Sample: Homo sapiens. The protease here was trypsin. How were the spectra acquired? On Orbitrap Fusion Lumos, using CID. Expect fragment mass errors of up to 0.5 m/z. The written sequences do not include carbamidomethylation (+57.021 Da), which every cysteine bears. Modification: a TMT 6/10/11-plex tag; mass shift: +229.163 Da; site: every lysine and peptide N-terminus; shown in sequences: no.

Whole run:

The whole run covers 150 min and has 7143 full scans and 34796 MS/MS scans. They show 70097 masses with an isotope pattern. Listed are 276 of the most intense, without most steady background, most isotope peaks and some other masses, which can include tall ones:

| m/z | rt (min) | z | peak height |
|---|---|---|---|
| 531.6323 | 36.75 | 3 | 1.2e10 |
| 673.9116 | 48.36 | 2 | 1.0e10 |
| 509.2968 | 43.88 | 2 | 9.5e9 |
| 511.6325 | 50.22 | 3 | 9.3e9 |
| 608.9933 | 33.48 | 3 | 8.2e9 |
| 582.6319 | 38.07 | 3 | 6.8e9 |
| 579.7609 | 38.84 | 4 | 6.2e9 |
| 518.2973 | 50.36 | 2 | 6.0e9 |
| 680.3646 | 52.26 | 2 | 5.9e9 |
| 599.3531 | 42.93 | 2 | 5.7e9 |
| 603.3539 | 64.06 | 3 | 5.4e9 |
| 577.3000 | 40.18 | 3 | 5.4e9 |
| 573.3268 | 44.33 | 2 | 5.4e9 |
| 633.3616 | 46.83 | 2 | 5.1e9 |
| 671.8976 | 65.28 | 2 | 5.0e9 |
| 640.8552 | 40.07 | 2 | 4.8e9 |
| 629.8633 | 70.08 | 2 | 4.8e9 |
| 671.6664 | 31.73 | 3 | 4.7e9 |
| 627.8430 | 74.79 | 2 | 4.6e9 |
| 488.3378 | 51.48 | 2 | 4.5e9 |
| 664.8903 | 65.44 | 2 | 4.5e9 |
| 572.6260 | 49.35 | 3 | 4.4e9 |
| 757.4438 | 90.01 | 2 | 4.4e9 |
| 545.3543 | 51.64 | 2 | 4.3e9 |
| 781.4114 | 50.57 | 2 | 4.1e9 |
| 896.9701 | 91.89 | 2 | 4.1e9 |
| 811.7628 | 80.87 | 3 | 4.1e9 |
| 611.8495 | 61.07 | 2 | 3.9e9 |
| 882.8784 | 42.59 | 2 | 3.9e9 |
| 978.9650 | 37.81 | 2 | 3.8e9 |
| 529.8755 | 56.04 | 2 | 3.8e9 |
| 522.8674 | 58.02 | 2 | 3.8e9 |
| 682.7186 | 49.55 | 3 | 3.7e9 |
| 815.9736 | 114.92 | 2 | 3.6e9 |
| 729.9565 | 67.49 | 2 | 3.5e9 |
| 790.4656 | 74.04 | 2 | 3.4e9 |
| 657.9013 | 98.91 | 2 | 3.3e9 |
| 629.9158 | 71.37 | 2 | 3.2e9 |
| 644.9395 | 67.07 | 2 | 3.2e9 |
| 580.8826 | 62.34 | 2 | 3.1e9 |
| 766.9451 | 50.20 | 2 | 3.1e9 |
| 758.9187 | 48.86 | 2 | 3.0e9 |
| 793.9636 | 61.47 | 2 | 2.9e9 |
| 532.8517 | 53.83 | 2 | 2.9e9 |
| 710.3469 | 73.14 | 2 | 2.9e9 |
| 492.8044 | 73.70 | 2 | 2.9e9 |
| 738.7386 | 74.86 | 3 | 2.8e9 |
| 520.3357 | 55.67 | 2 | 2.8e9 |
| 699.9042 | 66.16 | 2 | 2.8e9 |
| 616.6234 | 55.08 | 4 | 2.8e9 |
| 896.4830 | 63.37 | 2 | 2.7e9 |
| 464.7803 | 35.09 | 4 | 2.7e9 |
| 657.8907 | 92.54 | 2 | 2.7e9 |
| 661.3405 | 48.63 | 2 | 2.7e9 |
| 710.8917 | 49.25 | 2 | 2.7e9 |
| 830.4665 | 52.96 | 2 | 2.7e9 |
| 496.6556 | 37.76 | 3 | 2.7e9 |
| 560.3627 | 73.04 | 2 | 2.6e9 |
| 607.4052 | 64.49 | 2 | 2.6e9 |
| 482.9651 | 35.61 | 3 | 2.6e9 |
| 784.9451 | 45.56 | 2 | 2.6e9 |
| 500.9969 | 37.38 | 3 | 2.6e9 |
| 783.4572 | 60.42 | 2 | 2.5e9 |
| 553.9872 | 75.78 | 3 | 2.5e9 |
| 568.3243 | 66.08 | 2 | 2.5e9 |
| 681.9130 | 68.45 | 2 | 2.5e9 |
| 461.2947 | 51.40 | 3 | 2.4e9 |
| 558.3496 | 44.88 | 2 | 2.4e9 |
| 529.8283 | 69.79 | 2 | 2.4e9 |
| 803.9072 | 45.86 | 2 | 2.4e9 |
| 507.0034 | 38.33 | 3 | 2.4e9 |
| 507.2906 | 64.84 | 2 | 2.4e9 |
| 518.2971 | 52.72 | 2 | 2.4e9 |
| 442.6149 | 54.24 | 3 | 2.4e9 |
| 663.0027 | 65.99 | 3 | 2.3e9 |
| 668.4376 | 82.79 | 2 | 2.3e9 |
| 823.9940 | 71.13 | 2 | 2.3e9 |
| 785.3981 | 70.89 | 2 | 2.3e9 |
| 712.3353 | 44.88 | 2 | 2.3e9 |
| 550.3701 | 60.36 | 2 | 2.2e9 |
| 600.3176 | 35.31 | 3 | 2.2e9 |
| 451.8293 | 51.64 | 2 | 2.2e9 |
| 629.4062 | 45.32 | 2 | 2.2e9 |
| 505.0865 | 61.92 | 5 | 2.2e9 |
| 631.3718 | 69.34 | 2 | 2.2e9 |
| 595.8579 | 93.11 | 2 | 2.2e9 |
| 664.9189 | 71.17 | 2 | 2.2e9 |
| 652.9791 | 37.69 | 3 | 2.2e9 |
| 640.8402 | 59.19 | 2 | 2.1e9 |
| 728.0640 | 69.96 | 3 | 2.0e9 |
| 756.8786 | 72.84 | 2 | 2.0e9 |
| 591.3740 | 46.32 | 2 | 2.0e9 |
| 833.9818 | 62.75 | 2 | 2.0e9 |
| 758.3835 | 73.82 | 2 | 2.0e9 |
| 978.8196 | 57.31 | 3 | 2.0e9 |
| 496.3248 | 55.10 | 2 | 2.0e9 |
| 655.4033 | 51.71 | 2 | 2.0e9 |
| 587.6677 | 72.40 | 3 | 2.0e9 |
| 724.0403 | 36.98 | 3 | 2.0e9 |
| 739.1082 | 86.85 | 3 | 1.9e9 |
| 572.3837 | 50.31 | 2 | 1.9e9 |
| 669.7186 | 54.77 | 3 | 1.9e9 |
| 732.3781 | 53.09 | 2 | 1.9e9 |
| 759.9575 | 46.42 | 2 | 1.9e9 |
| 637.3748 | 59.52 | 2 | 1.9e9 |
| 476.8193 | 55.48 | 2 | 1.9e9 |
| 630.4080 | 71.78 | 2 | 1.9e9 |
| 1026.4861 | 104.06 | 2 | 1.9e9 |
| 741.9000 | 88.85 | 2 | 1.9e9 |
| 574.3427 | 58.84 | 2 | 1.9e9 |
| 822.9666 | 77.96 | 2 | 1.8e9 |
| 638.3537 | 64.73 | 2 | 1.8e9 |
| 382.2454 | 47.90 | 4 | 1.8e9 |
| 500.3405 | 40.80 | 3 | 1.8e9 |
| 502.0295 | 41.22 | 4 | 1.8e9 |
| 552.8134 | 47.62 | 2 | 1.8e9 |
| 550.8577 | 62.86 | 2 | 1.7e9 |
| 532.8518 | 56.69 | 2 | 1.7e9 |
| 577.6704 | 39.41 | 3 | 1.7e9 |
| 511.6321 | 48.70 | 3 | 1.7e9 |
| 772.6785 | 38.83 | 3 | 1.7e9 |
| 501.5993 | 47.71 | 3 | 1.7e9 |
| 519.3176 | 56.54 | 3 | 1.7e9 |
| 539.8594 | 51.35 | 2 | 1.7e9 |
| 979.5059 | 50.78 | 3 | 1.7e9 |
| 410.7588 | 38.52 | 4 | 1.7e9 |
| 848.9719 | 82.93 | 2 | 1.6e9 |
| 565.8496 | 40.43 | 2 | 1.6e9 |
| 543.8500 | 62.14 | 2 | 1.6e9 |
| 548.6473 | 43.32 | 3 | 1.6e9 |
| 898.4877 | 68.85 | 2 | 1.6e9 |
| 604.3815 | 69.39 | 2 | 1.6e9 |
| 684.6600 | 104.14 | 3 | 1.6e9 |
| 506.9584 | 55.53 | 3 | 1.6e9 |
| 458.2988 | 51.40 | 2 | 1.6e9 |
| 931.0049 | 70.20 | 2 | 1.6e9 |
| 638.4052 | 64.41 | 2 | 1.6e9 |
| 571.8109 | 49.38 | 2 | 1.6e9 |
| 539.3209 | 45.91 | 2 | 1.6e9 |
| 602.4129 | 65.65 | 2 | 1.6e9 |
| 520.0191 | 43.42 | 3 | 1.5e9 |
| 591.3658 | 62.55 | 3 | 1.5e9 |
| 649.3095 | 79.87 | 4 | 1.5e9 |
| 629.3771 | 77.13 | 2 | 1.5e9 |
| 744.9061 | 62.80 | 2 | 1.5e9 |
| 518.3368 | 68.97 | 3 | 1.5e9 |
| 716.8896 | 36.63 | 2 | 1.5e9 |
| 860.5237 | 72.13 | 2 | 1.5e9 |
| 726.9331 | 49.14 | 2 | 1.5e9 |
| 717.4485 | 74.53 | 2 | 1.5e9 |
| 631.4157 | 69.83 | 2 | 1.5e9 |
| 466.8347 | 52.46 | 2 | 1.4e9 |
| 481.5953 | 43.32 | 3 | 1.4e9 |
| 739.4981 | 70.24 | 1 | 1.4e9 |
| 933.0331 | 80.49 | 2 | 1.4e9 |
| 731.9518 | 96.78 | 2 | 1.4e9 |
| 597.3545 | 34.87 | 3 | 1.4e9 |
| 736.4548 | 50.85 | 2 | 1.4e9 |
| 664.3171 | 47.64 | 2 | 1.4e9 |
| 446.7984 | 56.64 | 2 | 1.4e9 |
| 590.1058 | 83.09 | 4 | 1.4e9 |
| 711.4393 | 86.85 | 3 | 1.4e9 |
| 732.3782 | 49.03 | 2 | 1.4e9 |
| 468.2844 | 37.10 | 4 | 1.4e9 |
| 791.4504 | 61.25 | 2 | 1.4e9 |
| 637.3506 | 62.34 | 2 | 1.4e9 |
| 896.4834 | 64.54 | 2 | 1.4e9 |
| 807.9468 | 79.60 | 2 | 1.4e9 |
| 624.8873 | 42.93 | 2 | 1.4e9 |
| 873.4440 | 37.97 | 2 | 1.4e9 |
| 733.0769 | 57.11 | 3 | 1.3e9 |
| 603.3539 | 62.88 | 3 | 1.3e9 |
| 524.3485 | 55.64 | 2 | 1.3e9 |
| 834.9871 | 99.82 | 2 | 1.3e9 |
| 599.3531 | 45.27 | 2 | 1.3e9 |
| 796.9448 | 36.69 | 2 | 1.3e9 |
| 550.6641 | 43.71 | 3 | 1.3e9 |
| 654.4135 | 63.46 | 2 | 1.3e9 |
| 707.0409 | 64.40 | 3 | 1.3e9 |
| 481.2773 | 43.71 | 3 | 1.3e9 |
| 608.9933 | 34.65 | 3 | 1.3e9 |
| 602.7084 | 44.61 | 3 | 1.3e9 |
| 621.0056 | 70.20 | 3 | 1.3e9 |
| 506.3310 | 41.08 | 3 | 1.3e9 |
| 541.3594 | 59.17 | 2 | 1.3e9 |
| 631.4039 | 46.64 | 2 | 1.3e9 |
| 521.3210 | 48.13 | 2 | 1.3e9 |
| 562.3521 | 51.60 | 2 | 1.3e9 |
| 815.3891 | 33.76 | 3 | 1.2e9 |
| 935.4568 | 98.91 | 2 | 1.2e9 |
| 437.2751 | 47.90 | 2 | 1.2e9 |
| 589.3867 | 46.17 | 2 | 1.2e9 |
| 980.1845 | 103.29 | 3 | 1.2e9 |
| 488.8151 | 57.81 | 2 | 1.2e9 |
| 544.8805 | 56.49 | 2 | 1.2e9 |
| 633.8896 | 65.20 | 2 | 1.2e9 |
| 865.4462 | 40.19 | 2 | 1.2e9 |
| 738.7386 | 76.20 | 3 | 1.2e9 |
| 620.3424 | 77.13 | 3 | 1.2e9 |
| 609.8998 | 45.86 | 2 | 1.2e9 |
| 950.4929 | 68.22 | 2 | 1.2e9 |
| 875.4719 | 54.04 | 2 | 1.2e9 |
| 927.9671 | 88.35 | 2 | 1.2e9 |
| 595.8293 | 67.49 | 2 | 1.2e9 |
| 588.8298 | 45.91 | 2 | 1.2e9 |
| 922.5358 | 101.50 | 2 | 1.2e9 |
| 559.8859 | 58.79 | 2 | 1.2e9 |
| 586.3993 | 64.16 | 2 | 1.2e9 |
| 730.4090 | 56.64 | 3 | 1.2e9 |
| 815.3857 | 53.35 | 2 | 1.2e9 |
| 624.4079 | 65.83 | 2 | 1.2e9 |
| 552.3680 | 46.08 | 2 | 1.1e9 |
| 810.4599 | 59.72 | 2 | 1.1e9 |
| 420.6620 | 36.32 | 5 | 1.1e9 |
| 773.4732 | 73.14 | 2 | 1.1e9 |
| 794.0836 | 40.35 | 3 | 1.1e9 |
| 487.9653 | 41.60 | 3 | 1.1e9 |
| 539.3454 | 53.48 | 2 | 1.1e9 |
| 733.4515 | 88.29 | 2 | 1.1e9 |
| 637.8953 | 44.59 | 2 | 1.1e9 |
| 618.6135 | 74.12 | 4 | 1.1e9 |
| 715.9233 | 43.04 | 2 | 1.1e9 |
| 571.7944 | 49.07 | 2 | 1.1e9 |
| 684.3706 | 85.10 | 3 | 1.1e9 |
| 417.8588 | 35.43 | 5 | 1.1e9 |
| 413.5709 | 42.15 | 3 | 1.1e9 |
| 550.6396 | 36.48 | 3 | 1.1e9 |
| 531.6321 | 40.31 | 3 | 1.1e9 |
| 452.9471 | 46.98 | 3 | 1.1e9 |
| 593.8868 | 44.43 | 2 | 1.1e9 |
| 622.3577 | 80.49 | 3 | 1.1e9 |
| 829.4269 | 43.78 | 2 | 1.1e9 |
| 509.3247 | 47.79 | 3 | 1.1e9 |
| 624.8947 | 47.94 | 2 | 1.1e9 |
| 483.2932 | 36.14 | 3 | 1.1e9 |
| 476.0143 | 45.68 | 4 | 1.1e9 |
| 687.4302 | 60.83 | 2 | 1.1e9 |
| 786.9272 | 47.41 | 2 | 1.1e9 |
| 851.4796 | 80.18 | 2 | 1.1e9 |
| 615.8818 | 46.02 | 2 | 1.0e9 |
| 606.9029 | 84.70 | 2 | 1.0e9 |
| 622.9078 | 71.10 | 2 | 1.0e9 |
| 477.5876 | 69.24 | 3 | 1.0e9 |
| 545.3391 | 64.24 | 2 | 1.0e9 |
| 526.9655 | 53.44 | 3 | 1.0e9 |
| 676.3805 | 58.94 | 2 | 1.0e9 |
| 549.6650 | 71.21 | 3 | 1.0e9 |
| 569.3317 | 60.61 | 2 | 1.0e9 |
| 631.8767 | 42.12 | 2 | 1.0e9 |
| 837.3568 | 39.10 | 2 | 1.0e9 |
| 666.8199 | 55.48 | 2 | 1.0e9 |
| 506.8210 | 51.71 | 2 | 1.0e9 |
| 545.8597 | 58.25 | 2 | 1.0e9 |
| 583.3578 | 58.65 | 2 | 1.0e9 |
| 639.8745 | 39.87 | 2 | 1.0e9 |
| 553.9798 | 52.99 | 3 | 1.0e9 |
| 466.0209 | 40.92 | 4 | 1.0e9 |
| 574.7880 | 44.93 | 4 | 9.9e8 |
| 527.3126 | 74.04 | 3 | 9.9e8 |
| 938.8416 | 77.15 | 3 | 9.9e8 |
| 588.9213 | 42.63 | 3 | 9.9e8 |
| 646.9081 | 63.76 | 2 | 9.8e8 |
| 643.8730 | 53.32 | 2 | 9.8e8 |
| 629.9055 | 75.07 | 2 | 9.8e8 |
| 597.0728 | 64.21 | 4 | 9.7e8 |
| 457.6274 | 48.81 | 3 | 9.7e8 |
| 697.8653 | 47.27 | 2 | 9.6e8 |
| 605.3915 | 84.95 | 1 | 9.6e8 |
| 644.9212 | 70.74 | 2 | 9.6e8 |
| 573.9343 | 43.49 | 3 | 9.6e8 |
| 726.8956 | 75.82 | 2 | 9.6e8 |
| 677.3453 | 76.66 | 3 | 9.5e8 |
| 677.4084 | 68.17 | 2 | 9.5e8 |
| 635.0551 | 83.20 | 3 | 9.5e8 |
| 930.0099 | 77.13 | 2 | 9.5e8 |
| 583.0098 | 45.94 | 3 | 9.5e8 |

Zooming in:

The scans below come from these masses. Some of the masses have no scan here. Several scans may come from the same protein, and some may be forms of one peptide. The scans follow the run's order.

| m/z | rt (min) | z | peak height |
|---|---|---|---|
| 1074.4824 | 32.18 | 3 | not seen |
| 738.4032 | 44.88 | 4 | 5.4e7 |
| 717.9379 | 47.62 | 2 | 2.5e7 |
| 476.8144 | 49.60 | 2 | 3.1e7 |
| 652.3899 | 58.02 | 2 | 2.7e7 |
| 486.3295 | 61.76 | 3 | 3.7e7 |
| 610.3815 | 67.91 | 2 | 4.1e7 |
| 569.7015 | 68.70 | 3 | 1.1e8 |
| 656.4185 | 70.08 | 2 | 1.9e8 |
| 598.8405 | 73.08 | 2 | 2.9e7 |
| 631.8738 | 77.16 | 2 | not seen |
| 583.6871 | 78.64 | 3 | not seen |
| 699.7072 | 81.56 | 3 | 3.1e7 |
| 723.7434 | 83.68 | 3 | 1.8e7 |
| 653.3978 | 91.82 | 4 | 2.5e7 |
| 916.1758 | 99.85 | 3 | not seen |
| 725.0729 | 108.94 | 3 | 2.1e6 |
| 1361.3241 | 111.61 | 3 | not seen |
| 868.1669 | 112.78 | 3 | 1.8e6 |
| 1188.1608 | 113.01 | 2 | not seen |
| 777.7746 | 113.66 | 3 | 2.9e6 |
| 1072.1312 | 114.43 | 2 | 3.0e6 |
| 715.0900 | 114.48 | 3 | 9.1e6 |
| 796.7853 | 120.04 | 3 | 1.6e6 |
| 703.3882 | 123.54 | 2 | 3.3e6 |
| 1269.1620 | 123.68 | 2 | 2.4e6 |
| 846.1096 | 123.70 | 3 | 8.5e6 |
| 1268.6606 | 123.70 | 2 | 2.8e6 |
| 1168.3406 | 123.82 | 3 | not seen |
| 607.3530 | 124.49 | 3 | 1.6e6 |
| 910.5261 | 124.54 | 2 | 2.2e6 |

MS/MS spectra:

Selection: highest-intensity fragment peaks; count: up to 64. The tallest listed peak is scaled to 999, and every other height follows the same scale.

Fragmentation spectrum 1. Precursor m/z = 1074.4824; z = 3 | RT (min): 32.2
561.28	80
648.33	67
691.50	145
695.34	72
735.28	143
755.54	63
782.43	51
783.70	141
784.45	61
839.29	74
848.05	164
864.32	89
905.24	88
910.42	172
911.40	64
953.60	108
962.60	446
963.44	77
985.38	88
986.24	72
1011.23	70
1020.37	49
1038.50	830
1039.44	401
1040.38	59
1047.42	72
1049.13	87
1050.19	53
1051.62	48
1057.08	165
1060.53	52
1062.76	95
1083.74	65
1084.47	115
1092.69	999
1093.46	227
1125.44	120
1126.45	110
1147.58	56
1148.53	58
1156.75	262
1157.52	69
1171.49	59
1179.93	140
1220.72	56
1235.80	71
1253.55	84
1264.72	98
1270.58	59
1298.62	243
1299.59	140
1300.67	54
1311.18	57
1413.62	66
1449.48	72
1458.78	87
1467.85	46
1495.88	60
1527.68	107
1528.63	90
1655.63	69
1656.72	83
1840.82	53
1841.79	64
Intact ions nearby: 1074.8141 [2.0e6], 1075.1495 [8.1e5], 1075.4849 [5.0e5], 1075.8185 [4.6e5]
Possible sequences:
1. QSSYSQQPYN[+0.9840]NQGQQQNM[+15.9949]ESSGSQGGR (confidence 0.60)
2. QSSYSQQPYNN[+0.9840]QGQQQNM[+15.9949]ESSGSQGGR (confidence 0.25)
Fragment annotation (top candidate): 561.28: y6 | 648.33: y7 | 691.50: y13^2+ | 695.34: b4 | 735.28: y8 | 755.54: y14^2+ | 782.43: b5 | 783.70: y15^2+ | 848.05: y16^2+ or b13-18^2+ | 864.32: y9 | 905.24: y17^2+ | 910.42: b6 | 911.40: b6 M+1 | 953.60: y18-18^2+ | 962.60: y18^2+ | 985.38: b15^2+ | 1038.50: b7 | 1039.44: b7 M+1 | 1049.13: b16^2+ | 1092.69: y20^2+ | 1125.44: y11 | 1147.58: y21-18^2+ | 1156.75: y21^2+ | 1179.93: b18^2+ | 1220.72: y22^2+ | 1253.55: y12 | 1270.58: a9 | 1298.62: b9 | 1299.59: b9 M+1 | 1413.62: b10 | 1527.68: b11 | 1528.63: b11 M+1 | 1655.63: b12 | 1656.72: b12 M+1 | 1840.82: b14 | 1841.79: b14 M+1

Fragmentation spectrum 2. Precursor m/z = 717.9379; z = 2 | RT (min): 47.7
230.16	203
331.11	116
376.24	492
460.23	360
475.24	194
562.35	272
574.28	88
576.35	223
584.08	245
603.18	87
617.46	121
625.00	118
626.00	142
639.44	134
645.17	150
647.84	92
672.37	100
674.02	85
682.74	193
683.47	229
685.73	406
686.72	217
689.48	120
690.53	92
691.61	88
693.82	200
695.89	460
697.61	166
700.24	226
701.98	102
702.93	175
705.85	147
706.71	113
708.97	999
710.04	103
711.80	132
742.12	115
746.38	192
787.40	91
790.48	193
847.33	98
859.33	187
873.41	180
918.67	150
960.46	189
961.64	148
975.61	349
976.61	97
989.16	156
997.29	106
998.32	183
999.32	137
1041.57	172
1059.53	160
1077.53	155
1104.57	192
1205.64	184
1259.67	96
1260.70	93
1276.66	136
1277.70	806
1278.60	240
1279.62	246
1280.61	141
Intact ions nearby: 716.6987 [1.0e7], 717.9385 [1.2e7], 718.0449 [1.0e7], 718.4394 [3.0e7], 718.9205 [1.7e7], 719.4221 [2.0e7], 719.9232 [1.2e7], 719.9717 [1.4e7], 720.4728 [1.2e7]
Possible sequences:
1. TEGGATLTVK (confidence 0.99)
Fragment annotation: 331.11: b1 | 376.24: y1 | 460.23: b2 | 475.24: y2 | 574.28: b4 | 576.35: y3 | 645.17: b5 | 672.37: y4-17 | 689.48: y4 | 708.97: p-18^2+ | 746.38: b6 | 790.48: y5 | 859.33: b7 | 918.67: y7 | 960.46: b8 | 961.64: b8 M+1 | 975.61: y8 | 976.61: y8 M+1 | 1041.57: b9-18 | 1059.53: b9 | 1104.57: y9

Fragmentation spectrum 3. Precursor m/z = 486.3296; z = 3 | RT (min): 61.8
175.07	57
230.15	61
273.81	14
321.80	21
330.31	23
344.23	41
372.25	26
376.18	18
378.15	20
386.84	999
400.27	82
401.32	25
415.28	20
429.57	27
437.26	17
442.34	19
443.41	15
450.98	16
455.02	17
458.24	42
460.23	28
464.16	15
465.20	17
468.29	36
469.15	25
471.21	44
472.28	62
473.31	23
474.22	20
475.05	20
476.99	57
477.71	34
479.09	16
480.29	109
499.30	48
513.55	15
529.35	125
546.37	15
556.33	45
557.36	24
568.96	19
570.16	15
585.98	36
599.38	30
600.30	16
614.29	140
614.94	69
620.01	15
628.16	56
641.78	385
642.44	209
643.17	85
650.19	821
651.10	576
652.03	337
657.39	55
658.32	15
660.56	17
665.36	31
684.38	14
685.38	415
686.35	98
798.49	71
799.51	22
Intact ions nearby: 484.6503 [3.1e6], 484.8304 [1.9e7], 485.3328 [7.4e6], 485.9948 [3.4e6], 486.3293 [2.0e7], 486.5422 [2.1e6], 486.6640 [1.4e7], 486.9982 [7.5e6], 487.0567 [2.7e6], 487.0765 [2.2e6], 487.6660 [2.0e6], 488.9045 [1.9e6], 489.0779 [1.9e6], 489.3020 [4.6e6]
Possible sequences:
1. GLVGEIIKR[+14.0157] (confidence 0.85)
Fragment annotation: 330.31: y3^2+ | 372.25: a2 | 386.84: y4^2+ | 400.27: b2 | 401.32: b2 M+1 | 499.30: b3 | 529.35: y7^2+ or y2-17 | 556.33: b4 | 585.98: y8^2+ | 642.44: y3-17 | 685.38: b5 | 686.35: b5 M+1 | 798.49: b6 | 799.51: b6 M+1

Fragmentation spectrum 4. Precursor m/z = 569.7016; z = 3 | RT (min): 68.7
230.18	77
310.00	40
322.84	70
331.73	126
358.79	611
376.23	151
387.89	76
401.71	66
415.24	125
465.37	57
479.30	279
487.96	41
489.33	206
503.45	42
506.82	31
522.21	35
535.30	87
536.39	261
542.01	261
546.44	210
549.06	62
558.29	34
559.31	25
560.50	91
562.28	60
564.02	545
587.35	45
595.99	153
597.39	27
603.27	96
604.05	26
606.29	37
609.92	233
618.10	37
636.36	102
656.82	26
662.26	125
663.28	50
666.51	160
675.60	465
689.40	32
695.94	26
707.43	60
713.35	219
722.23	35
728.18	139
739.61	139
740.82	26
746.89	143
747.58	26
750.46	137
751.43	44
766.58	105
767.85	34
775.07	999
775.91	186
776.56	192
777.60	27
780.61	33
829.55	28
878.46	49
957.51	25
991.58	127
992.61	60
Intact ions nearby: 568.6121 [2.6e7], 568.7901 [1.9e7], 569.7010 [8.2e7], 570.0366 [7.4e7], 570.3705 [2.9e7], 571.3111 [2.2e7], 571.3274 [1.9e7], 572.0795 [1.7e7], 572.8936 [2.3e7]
Possible sequences: no peptide assigned

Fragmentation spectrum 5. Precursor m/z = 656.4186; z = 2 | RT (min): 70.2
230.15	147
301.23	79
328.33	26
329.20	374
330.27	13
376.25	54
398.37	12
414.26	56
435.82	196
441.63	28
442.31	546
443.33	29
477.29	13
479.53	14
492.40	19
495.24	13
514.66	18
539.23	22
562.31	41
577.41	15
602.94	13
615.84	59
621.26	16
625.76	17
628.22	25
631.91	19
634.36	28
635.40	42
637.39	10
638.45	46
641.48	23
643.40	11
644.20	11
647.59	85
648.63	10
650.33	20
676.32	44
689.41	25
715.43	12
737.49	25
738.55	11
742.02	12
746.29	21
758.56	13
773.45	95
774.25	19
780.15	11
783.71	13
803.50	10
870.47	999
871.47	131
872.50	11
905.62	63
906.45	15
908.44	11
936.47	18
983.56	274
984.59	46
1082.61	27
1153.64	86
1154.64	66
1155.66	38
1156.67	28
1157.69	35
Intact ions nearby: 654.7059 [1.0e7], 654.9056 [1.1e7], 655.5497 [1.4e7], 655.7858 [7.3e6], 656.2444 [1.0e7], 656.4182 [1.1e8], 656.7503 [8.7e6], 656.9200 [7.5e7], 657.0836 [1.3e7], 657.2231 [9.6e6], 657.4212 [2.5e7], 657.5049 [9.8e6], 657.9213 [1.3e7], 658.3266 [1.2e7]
Possible sequences:
1. VLPPNWK (confidence 0.99)
Fragment annotation: 301.23: a1 | 329.20: b1 | 376.25: y1 | 414.26: a2 | 435.82: y5^2+ | 442.31: b2 | 443.33: b2 M+1 | 539.23: b3 | 562.31: y2 | 647.59: p-18^2+ | 676.32: y3 | 773.45: y4 | 774.25: y4 M+1 | 870.47: y5 | 871.47: y5 M+1 | 983.56: y6 | 984.59: y6 M+1

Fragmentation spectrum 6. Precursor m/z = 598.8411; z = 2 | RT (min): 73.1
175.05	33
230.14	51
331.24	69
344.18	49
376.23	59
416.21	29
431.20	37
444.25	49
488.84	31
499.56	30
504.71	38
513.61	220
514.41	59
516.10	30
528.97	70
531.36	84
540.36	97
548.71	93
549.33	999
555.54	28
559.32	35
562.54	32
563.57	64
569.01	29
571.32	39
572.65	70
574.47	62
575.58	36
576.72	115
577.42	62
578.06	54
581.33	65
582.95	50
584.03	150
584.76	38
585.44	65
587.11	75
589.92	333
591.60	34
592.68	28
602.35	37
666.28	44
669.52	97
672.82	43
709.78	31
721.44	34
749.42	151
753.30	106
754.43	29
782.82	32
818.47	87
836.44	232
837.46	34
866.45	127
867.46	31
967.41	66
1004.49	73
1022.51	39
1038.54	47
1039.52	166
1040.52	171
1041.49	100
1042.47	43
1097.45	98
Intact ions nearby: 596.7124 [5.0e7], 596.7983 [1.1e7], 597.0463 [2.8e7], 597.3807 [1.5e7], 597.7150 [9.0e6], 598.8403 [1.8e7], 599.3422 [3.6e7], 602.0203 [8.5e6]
Possible sequences:
1. TLSAFSWR (confidence 0.99)
Fragment annotation: 175.05: y1 | 331.24: b1 | 344.18: y2-17 | 416.21: a2 | 431.20: y3-17 | 444.25: b2 | 531.36: b3 | 589.92: p-18^2+ | 602.35: b4 | 666.28: y5 | 721.44: a5 | 749.42: b5 | 753.30: y6 | 754.43: y6 M+1 | 818.47: b6-18 | 836.44: b6 | 837.46: b6 M+1 | 866.45: y7 | 867.46: y7 M+1 | 1004.49: b7-18 | 1022.51: b7

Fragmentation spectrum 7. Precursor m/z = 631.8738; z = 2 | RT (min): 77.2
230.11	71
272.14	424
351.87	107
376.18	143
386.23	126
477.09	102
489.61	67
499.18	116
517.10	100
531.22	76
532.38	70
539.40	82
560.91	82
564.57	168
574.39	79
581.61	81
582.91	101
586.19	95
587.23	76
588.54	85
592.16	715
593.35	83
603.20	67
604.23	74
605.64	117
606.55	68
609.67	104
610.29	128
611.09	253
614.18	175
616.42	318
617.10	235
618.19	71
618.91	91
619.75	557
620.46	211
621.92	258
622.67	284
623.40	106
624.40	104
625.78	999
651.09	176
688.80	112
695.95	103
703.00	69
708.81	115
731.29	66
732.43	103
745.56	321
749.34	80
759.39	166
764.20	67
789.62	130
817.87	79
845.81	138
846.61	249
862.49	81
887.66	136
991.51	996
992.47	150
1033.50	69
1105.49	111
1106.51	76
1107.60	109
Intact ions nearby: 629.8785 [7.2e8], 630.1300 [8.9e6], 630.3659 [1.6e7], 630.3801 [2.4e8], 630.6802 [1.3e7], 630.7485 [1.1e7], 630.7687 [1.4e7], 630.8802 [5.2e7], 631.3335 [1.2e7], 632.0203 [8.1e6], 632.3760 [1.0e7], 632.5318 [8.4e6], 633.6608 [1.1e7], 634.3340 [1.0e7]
Possible sequences:
1. GVLSYLEPR (confidence 0.70)
Fragment annotation: 272.14: y2 | 386.23: b2 | 499.18: b3 | 586.19: b4 | 622.67: p-18^2+ | 731.29: b5-18 | 749.34: b5 | 764.20: y6 | 862.49: b6 | 991.51: b7 | 992.47: b7 M+1

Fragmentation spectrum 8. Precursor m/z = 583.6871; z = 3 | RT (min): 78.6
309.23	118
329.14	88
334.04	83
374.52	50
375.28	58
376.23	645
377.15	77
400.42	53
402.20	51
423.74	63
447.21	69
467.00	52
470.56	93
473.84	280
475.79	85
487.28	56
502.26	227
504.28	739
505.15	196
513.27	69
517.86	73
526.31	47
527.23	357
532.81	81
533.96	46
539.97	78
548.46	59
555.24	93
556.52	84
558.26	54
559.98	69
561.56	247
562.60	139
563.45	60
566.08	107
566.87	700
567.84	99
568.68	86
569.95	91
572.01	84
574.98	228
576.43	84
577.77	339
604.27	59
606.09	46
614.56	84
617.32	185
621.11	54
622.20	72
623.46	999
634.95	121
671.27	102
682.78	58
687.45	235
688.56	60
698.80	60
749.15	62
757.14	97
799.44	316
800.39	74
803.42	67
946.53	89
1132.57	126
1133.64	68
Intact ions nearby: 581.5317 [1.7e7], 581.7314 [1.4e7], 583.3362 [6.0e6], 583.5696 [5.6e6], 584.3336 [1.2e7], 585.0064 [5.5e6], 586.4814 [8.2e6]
Possible sequences:
1. VTGALQFGELQK (confidence 0.99)
Fragment annotation: 309.23: y3^2+ | 329.14: b1 | 376.23: y1 | 377.15: y1 M+1 | 400.42: b6^2+ | 473.84: b7^2+ | 475.79: y6^2+ | 502.26: b8^2+ | 504.28: y2 | 505.15: y2 M+1 | 539.97: y7^2+ | 558.26: b4 | 566.87: b9^2+ | 577.77: p-18^3+ | 617.32: y3 | 623.46: b10^2+ | 671.27: b5 | 687.45: b11^2+ | 799.44: b6 | 800.39: b6 M+1 | 803.42: y5 | 946.53: b7 | 1132.57: b9 | 1133.64: b9 M+1

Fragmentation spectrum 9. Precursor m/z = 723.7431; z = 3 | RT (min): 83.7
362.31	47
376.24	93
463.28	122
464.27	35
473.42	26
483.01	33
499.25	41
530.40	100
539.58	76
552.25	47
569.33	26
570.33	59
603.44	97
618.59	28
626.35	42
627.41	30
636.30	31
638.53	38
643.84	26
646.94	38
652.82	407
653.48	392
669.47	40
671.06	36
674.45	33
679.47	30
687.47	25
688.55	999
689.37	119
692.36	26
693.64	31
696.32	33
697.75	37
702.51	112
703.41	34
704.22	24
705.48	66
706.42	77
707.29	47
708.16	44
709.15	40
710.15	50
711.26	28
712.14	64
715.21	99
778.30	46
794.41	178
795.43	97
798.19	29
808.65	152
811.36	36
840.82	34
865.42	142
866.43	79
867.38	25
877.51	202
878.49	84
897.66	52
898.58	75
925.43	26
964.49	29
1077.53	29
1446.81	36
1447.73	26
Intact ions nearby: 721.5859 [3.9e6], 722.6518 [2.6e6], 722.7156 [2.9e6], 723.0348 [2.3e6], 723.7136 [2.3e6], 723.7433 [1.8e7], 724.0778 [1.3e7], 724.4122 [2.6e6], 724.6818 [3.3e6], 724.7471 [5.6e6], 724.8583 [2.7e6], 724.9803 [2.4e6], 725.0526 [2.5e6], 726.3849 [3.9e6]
Possible sequences:
1. DFGSAAVSLQVAAPYSK (confidence 0.99)
Fragment annotation: 362.31: y4^2+ | 376.24: y1 | 463.28: y2 | 530.40: b9-18^2+ | 603.44: y9^2+ or b10^2+ | 626.35: y3 | 636.30: b4 | 643.84: b11-18^2+ | 646.94: y10^2+ | 652.82: b11^2+ | 688.55: b12^2+ | 696.32: y11^2+ | 706.42: y4-17 | 715.21: b13-18^2+ or b13-17^2+ | 778.30: b6 | 794.41: y5 | 795.43: y5 M+1 | 865.42: y6 | 866.43: y6 M+1 | 877.51: b7 | 878.49: b7 M+1 | 1077.53: b9 | 1446.81: b13 | 1447.73: b13 M+1

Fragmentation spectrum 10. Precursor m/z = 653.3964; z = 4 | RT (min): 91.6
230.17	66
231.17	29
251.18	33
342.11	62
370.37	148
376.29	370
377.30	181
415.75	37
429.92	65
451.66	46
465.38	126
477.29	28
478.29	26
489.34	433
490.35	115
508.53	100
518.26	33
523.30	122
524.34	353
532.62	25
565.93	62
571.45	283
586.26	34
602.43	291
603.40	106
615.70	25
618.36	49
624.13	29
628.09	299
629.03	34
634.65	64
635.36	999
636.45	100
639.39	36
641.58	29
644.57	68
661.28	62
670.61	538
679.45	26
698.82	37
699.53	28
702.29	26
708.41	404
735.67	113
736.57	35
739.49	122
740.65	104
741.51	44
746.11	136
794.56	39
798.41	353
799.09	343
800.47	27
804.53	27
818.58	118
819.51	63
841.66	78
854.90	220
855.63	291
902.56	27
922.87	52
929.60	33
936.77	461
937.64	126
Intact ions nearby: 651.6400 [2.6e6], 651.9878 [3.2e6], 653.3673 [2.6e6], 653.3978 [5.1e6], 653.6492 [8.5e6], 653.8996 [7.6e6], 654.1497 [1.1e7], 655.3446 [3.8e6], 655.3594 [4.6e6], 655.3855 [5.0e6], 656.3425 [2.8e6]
Possible sequences: unknown

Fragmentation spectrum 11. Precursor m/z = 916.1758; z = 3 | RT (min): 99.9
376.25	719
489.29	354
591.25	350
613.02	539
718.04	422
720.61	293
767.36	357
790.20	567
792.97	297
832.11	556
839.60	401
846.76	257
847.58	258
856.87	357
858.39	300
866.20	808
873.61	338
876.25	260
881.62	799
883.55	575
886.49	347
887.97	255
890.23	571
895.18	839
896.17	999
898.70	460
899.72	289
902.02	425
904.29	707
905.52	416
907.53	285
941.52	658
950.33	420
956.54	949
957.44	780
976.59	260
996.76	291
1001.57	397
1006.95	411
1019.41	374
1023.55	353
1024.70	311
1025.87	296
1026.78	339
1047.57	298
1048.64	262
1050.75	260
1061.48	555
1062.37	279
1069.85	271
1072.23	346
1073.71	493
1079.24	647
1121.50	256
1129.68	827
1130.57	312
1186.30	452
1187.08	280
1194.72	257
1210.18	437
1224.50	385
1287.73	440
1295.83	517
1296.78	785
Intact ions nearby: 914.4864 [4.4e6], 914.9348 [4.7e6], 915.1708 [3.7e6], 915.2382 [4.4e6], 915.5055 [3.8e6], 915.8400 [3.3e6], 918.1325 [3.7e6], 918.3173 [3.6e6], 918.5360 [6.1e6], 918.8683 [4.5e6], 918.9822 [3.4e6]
Possible sequences: not identified

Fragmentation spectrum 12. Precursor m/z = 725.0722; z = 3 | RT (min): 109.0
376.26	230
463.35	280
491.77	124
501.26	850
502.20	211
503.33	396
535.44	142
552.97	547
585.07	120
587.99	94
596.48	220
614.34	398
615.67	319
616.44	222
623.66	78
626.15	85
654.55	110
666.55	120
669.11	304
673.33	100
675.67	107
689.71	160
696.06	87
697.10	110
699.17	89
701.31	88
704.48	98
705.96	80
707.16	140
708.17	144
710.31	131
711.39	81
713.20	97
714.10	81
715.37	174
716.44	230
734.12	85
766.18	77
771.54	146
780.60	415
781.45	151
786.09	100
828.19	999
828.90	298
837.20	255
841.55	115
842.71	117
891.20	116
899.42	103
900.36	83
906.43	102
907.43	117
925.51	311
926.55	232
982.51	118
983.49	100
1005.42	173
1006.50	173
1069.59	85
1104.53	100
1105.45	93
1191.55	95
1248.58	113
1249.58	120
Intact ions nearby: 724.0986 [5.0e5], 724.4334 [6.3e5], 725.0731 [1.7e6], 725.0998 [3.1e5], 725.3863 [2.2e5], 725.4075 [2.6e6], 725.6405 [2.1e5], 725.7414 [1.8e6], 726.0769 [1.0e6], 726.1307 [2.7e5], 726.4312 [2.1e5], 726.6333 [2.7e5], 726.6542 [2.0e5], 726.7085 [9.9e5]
Possible sequences:
1. FEDVWVVSGPLTLPQTR (confidence 0.99)
Fragment annotation: 463.35: y8^2+ | 491.77: y9^2+ | 501.26: y4 | 502.20: y4 M+1 | 503.33: b6^2+ | 535.44: y10^2+ | 552.97: b7^2+ | 585.07: y11^2+ | 596.48: b8^2+ | 614.34: y5 | 615.67: b9-18^2+ | 673.33: b10^2+ | 715.37: y6 | 771.54: b12-18^2+ | 780.60: b12^2+ | 828.19: b13-18^2+ | 837.20: b13^2+ | 899.42: y16^2+ | 906.43: b5 | 925.51: y8 | 926.55: y8 M+1 | 982.51: y9 | 1005.42: b6 | 1069.59: y10 | 1104.53: b7 | 1191.55: b8 | 1248.58: b9

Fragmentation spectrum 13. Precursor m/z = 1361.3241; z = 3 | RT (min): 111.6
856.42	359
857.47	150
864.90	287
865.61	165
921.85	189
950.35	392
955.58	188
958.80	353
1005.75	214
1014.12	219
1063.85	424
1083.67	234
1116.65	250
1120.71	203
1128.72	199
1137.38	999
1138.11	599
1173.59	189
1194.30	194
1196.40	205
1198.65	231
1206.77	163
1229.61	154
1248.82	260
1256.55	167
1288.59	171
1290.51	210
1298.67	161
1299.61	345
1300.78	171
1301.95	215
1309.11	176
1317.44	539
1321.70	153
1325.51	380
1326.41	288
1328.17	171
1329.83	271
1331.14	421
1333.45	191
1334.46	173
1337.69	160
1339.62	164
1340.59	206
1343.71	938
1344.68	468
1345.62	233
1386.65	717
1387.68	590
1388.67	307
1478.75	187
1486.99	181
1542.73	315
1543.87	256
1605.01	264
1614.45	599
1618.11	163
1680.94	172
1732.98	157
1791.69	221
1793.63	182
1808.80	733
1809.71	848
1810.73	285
Possible sequences:
1. TDADSESDNSDNNTIFVQGLGEGVSTDQVGEFFK with an M+1 precursor (confidence 0.90)
Fragment annotation: 856.42: y5 | 857.47: y5 M+1 | 864.90: y14^2+ | 955.58: y6 | 1014.12: y17^2+ | 1063.85: y18^2+ | 1083.67: y7 | 1120.71: b19^2+ | 1137.38: y19^2+ | 1198.65: y8 | 1298.67: b23^2+ | 1299.61: y9 | 1300.78: y9 M+1 | 1386.65: y10 | 1387.68: y10 M+1 | 1542.73: y12 | 1543.87: y12 M+1 | 1791.69: b15-17 | 1808.80: b15 | 1809.71: b15 M+1

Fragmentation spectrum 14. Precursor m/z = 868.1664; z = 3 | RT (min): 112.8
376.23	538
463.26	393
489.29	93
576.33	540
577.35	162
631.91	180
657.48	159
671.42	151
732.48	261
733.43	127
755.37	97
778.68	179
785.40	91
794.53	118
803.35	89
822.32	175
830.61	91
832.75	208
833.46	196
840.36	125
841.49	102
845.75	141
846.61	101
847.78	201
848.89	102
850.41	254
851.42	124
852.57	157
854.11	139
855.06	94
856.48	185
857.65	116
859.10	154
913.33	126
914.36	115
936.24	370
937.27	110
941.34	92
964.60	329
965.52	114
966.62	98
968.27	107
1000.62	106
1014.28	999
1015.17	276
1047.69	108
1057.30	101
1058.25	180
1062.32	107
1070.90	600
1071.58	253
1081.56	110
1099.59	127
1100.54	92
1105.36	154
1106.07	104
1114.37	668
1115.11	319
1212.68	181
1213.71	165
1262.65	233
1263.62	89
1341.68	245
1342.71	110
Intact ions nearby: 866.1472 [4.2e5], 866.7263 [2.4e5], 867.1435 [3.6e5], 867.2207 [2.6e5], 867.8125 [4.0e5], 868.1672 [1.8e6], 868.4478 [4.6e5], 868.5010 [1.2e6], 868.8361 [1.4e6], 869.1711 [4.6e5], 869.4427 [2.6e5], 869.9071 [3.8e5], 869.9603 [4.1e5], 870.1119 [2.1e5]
Possible sequences:
1. SNLIQQWLSQQSDLGVISK (confidence 0.99)
Fragment annotation: 376.23: y1 | 463.26: y2 | 576.33: y3 | 577.35: y3 M+1 | 657.48: b4 or y4-18 | 732.48: y5 | 733.43: y5 M+1 | 778.68: b11^2+ | 785.40: b5 | 936.24: b14^2+ | 964.60: b15^2+ | 1014.28: b16^2+ | 1047.69: y8 | 1070.90: b17^2+ | 1071.58: a7 | 1081.56: b7-18 | 1099.59: b7 | 1100.54: b7 M+1 | 1114.37: b18^2+ | 1212.68: b8 | 1213.71: b8 M+1

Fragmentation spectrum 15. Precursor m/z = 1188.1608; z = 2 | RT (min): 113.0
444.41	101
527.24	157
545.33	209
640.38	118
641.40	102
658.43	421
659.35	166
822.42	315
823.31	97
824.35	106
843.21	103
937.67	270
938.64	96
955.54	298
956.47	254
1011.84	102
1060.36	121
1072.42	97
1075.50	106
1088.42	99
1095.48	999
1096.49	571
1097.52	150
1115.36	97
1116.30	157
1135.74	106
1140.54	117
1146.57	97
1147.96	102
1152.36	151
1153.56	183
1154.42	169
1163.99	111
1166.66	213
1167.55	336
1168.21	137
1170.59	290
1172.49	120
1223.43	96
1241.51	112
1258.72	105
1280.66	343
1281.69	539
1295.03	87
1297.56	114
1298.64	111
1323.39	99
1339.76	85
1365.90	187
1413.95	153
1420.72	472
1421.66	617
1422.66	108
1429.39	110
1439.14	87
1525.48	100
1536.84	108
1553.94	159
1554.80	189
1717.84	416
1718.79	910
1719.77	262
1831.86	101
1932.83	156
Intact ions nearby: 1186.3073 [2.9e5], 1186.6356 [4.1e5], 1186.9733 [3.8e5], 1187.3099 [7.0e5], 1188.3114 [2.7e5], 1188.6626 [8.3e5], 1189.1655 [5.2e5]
Possible sequences:
1. TLTLPSLPLN[+0.9840]SADEIYELR (confidence 0.85)
Fragment annotation: 444.41: b2 | 527.24: b3-18 | 545.33: b3 | 640.38: b4-18 | 658.43: b4 | 659.35: b4 M+1 | 822.42: y6 | 823.31: y6 M+1 | 937.67: b7-18 | 938.64: b7-18 M+1 | 955.54: b7 | 1095.48: y9 | 1096.49: y9 M+1 | 1280.66: b10 | 1339.76: a11 | 1420.72: y12 | 1536.84: b13-17 | 1553.94: b13 | 1554.80: b13 M+1 | 1717.84: y15

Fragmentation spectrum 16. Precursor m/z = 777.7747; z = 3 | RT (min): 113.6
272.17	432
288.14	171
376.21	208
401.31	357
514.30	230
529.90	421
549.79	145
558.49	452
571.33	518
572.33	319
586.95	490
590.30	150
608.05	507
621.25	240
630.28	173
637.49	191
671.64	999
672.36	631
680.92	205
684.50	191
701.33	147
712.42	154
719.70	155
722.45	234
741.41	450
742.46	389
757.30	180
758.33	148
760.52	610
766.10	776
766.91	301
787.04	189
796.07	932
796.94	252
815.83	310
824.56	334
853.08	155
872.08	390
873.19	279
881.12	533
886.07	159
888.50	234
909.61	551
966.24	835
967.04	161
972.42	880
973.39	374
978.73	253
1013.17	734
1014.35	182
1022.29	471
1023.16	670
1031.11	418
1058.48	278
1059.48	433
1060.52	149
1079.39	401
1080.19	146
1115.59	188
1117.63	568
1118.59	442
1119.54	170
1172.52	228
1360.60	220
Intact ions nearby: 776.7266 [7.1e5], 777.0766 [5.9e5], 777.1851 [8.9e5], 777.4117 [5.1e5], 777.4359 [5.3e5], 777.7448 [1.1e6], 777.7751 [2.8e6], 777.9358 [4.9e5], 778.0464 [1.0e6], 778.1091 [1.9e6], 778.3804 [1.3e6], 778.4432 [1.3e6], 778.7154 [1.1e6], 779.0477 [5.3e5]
Possible sequences:
1. GLTAVSN[+0.9840]NAGVDNFGLGLLLR (confidence 0.50)
2. GLTAVSNN[+0.9840]AGVDNFGLGLLLR (confidence 0.40)
Fragment annotation (top candidate): 288.14: y2 | 401.31: y3 | 514.30: y4 | 558.49: b10^2+ | 571.33: y5 | 608.05: b11^2+ | 637.49: y12^2+ | 684.50: y6 | 722.45: b13^2+ | 741.41: y7 | 787.04: b14-18^2+ | 796.07: b14^2+ | 824.56: b15^2+ | 881.12: b16^2+ | 888.50: y8 | 909.61: b17^2+ | 966.24: b18^2+ | 1023.16: y20^2+ | 1058.48: b9 | 1079.39: b20^2+ | 1115.59: b10 | 1117.63: y10 | 1118.59: y10 M+1

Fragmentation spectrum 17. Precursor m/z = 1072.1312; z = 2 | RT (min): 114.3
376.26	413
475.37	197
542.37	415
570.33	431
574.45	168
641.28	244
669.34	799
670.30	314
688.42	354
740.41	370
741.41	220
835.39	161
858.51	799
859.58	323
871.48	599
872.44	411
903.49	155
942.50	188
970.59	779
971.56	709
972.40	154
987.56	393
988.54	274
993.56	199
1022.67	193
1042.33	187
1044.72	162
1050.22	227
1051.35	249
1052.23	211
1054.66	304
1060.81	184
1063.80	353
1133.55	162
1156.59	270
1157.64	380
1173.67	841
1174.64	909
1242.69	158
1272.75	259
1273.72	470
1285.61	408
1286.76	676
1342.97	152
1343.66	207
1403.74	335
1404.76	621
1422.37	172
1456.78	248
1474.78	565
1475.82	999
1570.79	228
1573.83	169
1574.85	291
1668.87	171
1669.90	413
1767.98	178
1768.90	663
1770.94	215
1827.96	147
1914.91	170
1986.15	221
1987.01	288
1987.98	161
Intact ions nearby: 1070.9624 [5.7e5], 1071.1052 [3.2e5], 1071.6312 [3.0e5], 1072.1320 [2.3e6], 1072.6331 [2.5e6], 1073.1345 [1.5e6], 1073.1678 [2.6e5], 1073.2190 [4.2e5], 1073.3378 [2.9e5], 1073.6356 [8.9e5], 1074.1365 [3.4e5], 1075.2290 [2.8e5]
Possible sequences:
1. SGPVVAMVWEGLNVVK (confidence 0.99)
Fragment annotation: 376.26: y1 | 475.37: y2 | 570.33: b4 | 574.45: y3 | 641.28: a5 | 669.34: b5 | 670.30: b5 M+1 | 688.42: y4 | 740.41: b6 | 741.41: b6 M+1 | 858.51: y6 | 859.58: y6 M+1 | 871.48: b7 | 872.44: b7 M+1 | 942.50: a8 | 970.59: b8 | 987.56: y7 | 988.54: y7 M+1 | 1156.59: b9 | 1173.67: y8 | 1272.75: y9 | 1285.61: b10 | 1403.74: y10 | 1456.78: y11-18 | 1474.78: y11 | 1573.83: y12 | 1668.87: b14 | 1767.98: b15

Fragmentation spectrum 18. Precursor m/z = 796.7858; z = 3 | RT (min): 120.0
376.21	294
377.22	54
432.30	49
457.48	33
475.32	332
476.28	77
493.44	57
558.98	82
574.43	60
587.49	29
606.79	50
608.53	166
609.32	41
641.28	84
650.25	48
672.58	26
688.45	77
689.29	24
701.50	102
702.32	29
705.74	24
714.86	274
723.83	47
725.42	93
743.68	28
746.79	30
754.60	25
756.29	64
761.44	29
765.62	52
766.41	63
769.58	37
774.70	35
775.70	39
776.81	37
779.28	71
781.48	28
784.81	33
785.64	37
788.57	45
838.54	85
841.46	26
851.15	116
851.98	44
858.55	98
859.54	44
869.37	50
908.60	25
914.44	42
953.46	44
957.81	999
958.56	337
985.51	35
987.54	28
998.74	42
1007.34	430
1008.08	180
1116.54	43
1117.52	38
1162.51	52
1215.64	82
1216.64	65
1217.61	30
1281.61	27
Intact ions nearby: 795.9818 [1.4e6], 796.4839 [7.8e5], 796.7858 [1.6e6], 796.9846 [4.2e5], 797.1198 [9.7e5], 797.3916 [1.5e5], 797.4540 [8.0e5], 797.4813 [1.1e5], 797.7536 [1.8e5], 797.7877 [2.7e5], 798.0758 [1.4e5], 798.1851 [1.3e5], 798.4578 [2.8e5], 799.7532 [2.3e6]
Relative to scan 17, the neutral mass is about 245.09 Da heavier. Recurring here: scan 17's y1, y2, y3, y4, y6 and y7. Shifted by that mass: scan 17's b5 to 914.44 (b7 here), b6 to 985.51 (b8 here), b7 to 1116.54 (b9 here), b8 to 1215.64 (b10 here).
Possible sequences:
1. MNSGPVVAMVWEGLNVVK (confidence 0.99)
Fragment annotation: 376.21: y1 | 377.22: y1 M+1 | 475.32: y2 | 476.28: y2 M+1 | 558.98: b9^2+ | 574.43: y3 | 608.53: b10^2+ | 688.45: y4 | 689.29: y4 M+1 | 701.50: b11^2+ | 851.15: b14^2+ | 858.55: y6 | 859.54: y6 M+1 | 914.44: b7 | 957.81: y16^2+ or b16^2+ | 985.51: b8 | 987.54: y7 | 1007.34: b17^2+ | 1116.54: b9 | 1117.52: b9 M+1 | 1215.64: b10 | 1216.64: b10 M+1

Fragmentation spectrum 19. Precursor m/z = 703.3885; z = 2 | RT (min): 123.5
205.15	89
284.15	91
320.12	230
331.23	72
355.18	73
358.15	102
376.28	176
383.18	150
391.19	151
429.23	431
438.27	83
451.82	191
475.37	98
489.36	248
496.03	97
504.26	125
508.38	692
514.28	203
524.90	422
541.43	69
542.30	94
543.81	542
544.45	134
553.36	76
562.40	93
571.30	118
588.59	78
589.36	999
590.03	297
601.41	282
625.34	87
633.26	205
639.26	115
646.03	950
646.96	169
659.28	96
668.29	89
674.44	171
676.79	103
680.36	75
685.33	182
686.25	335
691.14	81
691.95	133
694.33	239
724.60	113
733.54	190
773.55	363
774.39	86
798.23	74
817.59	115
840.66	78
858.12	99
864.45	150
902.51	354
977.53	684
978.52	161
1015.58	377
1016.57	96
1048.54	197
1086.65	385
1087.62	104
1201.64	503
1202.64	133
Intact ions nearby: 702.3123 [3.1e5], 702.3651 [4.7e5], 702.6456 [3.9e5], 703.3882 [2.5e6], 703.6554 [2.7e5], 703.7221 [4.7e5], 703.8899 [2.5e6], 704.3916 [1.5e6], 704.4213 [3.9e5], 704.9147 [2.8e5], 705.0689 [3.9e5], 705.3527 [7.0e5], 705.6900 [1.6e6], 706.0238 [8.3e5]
Possible sequences:
1. TPFVVEIADW (confidence 0.99)
Fragment annotation: 205.15: y1 | 320.12: y2 | 331.23: b1 | 391.19: y3 | 504.26: y4 | 633.26: y5 | 674.44: b4 | 694.33: p-18^2+ | 773.55: b5 | 774.39: b5 M+1 | 902.51: b6 | 978.52: y8 | 1015.58: b7 | 1016.57: b7 M+1 | 1086.65: b8 | 1087.62: b8 M+1 | 1201.64: b9 | 1202.64: b9 M+1

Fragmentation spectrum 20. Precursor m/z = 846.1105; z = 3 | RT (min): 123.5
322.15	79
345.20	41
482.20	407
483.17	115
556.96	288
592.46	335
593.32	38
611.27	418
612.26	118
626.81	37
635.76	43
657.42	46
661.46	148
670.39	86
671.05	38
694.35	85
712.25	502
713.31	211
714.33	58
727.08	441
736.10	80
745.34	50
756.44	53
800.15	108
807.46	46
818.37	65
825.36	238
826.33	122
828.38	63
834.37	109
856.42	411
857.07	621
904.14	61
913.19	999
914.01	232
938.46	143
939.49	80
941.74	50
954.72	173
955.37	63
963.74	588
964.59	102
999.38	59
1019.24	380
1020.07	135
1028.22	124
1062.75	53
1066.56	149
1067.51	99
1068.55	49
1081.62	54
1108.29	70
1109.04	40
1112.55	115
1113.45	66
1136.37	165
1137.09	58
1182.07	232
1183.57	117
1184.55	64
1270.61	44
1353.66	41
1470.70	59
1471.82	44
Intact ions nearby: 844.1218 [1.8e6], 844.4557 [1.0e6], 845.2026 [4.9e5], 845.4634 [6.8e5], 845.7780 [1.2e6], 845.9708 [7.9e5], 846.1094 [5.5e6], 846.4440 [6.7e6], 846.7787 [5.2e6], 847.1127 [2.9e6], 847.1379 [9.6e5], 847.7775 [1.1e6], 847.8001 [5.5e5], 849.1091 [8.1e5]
Possible sequences:
1. DPSQVENLASSLQLITECFR (confidence 0.99)
Fragment annotation: 322.15: y2 | 345.20: b1 | 482.20: y3 | 483.17: y3 M+1 | 556.96: b8^2+ | 592.46: b9^2+ | 611.27: y4 | 612.26: y4 M+1 | 626.81: b10-18^2+ | 635.76: b10^2+ | 657.42: b4 | 670.39: b11-18^2+ | 694.35: y5-18 | 712.25: y5 | 713.31: y5 M+1 | 727.08: b12-18^2+ | 736.10: b12^2+ | 756.44: b5 | 800.15: b13^2+ | 807.46: y6-18 | 825.36: y6 | 856.42: b14^2+ | 904.14: b15-18^2+ | 913.19: b15^2+ | 938.46: y7 | 939.49: y7 M+1 | 954.72: b16-18^2+ | 963.74: b16^2+ | 999.38: b7 | 1019.24: b17-18^2+ | 1028.22: b17^2+ | 1066.56: y8 | 1067.51: y8 M+1 | 1108.29: b18^2+ | 1112.55: b8 | 1113.45: b8 M+1 | 1182.07: b19^2+ | 1183.57: b9 | 1184.55: b9 M+1 | 1270.61: b10 | 1353.66: y11 | 1470.70: b12 | 1471.82: b12 M+1

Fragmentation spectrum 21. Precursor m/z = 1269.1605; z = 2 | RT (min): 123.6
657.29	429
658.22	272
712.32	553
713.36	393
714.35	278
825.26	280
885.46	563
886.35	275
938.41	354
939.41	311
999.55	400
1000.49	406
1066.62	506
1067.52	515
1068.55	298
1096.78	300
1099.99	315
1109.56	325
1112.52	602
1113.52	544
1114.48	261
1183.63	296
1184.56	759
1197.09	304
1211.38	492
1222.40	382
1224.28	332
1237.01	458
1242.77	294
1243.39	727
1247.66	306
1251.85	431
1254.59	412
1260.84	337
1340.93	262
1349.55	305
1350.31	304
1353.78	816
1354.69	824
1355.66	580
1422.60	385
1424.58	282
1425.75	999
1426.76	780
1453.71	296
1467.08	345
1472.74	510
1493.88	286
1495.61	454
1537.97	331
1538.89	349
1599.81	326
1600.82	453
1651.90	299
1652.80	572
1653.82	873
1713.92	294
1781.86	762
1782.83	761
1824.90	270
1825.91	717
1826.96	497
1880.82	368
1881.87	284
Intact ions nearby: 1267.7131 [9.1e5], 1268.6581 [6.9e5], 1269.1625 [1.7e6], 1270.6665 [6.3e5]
Possible sequences:
1. DPSQVEN[+0.9840]LASSLQLITECFR (confidence 0.40)
2. DPSQVENLASSLQ[+0.9840]LITECFR (confidence 0.25)
3. DPSQVENLASSLQLITECFR with an M+1 precursor (confidence 0.20)
Fragment annotation (top candidate): 657.29: b4 | 712.32: y5 | 825.26: y6 | 885.46: b6 | 886.35: b6 M+1 | 938.41: y7 | 1000.49: b7 | 1066.62: y8 | 1184.56: b9 | 1353.78: y11 | 1354.69: y11 M+1 | 1424.58: y12 | 1453.71: b12-18 | 1537.97: y13 | 1538.89: y13 M+1 | 1599.81: b13 | 1652.80: y14 | 1781.86: y15 | 1782.83: y15 M+1 | 1825.91: b15 | 1826.96: b15 M+1 | 1880.82: y16 | 1881.87: y16 M+1

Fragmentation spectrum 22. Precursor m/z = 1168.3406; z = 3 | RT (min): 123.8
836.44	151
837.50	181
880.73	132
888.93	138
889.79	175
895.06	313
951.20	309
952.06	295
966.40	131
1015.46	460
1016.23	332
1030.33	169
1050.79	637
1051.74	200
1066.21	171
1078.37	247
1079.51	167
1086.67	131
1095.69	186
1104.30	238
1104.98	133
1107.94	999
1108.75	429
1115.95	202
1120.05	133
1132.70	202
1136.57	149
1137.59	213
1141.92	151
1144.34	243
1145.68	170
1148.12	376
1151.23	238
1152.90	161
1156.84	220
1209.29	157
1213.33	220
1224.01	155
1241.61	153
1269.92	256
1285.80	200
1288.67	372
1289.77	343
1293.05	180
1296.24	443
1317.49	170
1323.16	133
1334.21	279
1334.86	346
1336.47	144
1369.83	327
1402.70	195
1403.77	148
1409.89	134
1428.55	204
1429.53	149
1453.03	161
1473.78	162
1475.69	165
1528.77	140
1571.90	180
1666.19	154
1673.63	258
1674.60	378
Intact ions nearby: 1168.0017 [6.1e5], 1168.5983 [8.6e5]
Possible sequences:
1. TSGKIQGTLEDQIISANPLLEAFGNAK (confidence 0.99)
Fragment annotation: 836.44: y6 | 837.50: y14^2+ | 1015.46: y17^2+ or b15^2+ | 1050.79: b16^2+ | 1078.37: y8 | 1079.51: y8 M+1 | 1107.94: b17^2+ | 1136.57: y19^2+ | 1156.84: b18^2+ | 1213.33: b19^2+ | 1269.92: b20^2+ | 1288.67: y10 | 1289.77: y10 M+1 | 1334.21: b21^2+ | 1369.83: b22^2+ | 1402.70: y11 | 1403.77: y11 M+1 | 1473.78: b10 or y12 | 1528.77: b25^2+ | 1673.63: y14

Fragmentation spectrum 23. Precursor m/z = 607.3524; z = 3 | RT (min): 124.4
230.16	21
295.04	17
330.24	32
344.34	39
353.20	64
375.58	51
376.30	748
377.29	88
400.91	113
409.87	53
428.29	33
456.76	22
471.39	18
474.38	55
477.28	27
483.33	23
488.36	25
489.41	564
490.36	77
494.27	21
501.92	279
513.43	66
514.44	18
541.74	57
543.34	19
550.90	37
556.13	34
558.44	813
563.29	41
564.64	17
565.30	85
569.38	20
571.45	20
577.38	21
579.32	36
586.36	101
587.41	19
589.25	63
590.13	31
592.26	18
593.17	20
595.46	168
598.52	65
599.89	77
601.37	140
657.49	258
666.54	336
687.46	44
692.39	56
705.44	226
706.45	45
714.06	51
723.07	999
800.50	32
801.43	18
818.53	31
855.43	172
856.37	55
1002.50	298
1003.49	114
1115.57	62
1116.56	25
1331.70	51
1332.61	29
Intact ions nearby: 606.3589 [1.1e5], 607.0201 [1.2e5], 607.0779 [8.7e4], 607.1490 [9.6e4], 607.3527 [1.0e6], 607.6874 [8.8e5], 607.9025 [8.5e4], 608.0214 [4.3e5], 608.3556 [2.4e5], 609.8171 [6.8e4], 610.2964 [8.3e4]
Possible sequences:
1. SLFDYFLTDLK (confidence 0.99)
Fragment annotation: 353.20: y4^2+ | 376.30: y1 | 377.29: y1 M+1 | 400.91: y5-18^2+ | 409.87: y5^2+ | 428.29: b5^2+ | 471.39: y2-18 | 474.38: y6-18^2+ | 483.33: y6^2+ | 489.41: y2 | 490.36: y2 M+1 | 501.92: b6^2+ | 558.44: b7^2+ | 565.30: y7^2+ | 577.38: b3 | 586.36: y3-18 | 587.41: y3-18 M+1 | 599.89: b8-18^2+ | 601.37: p-18^3+ | 657.49: b9-18^2+ | 666.54: b9^2+ | 692.39: b4 | 705.44: y4 | 706.45: y4 M+1 | 714.06: b10-18^2+ | 723.07: b10^2+ | 800.50: y5-18 | 801.43: y5-18 M+1 | 818.53: y5 | 855.43: b5 | 856.37: b5 M+1 | 1002.50: b6 | 1003.49: b6 M+1 | 1115.57: b7 | 1116.56: b7 M+1 | 1331.70: b9 | 1332.61: b9 M+1

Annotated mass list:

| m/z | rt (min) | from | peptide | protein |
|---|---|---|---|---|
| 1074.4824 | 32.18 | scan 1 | QSSYSQQPYN[+0.9840]NQGQQQNM[+15.9949]ESSGSQGGR (site uncertain) | TAF15 |
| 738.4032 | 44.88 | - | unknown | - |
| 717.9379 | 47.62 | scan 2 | TEGGATLTVK | MYH2 |
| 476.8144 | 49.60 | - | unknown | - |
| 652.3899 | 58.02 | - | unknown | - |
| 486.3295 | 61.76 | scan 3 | GLVGEIIKR[+14.0157] | NME2 (or a close relative) |
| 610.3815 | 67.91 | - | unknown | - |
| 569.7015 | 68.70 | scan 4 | unknown | - |
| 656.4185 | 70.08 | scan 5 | VLPPNWK | RPS13 (or a close relative) |
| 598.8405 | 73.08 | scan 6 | TLSAFSWR | CSPG4 |
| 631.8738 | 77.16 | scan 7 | GVLSYLEPR (uncertain) | CSPG4, if the peptide is right |
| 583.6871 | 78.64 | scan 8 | VTGALQFGELQK | CSPG4 |
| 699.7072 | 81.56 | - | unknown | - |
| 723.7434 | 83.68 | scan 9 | DFGSAAVSLQVAAPYSK | CD276 |
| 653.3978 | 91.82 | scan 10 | unknown | - |
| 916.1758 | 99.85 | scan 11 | unknown | - |
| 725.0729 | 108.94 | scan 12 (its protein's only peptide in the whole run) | FEDVWVVSGPLTLPQTR | EXOG (rests on one peptide) |
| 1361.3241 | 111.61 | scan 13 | TDADSESDNSDNNTIFVQGLGEGVSTDQVGEFFK with an M+1 precursor | TAF15 |
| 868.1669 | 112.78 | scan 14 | SNLIQQWLSQQSDLGVISK | CD109 |
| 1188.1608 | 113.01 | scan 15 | TLTLPSLPLN[+0.9840]SADEIYELR | CD109 |
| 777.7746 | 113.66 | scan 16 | GLTAVSN[+0.9840]NAGVDNFGLGLLLR (site uncertain) | OXCT1 |
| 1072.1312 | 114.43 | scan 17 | SGPVVAMVWEGLNVVK | NME2 (or a close relative) |
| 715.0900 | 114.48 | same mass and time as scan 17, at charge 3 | SGPVVAMVWEGLNVVK | NME2 (or a close relative) |
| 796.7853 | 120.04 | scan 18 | MNSGPVVAMVWEGLNVVK | NME2 (or a close relative) |
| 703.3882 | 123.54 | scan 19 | TPFVVEIADW | PPIC |
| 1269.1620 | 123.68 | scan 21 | DPSQVEN[+0.9840]LASSLQLITECFR (uncertain) | ATXN10 |
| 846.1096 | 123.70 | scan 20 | DPSQVENLASSLQLITECFR | ATXN10 |
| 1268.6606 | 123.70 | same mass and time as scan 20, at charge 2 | DPSQVENLASSLQLITECFR | ATXN10 |
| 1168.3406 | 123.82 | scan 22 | TSGKIQGTLEDQIISANPLLEAFGNAK | MYH2 |
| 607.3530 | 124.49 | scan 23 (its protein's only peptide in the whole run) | SLFDYFLTDLK | TIGAR (rests on one peptide) |
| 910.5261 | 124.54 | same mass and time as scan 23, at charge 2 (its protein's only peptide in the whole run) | SLFDYFLTDLK | TIGAR (rests on one peptide) |

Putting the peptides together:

- Scans 1 and 13: 2 peptides of TATA-binding protein-associated factor 2N (TAF15, Q92804). These scans cover residues 75-101 and 222-255 of its 592 residues.
- Scans 2 and 22: 2 peptides of Myosin-2 (MYH2, Q9UKX2). These scans cover residues 64-73 and 211-237 of its 1941 residues.
- Scans 3, 17 and 18: 3 peptides of Isoform 3 of Nucleoside diphosphate kinase B (NME2, P22392-2). These scans cover residues 19-27, 70-85 and 183-200 of its 267 residues. Each could also come from a close relative.
- Scans 6 and 8: 2 peptides of Chondroitin sulfate proteoglycan 4 (CSPG4, Q6UVK1). These scans cover residues 703-714 and 1416-1423 of its 2322 residues. Scan 7 may belong here too.
- Scans 14 and 15: 2 peptides of CD109 antigen (CD109, Q6YHK3). These scans cover residues 87-105 and 173-191 of its 1445 residues.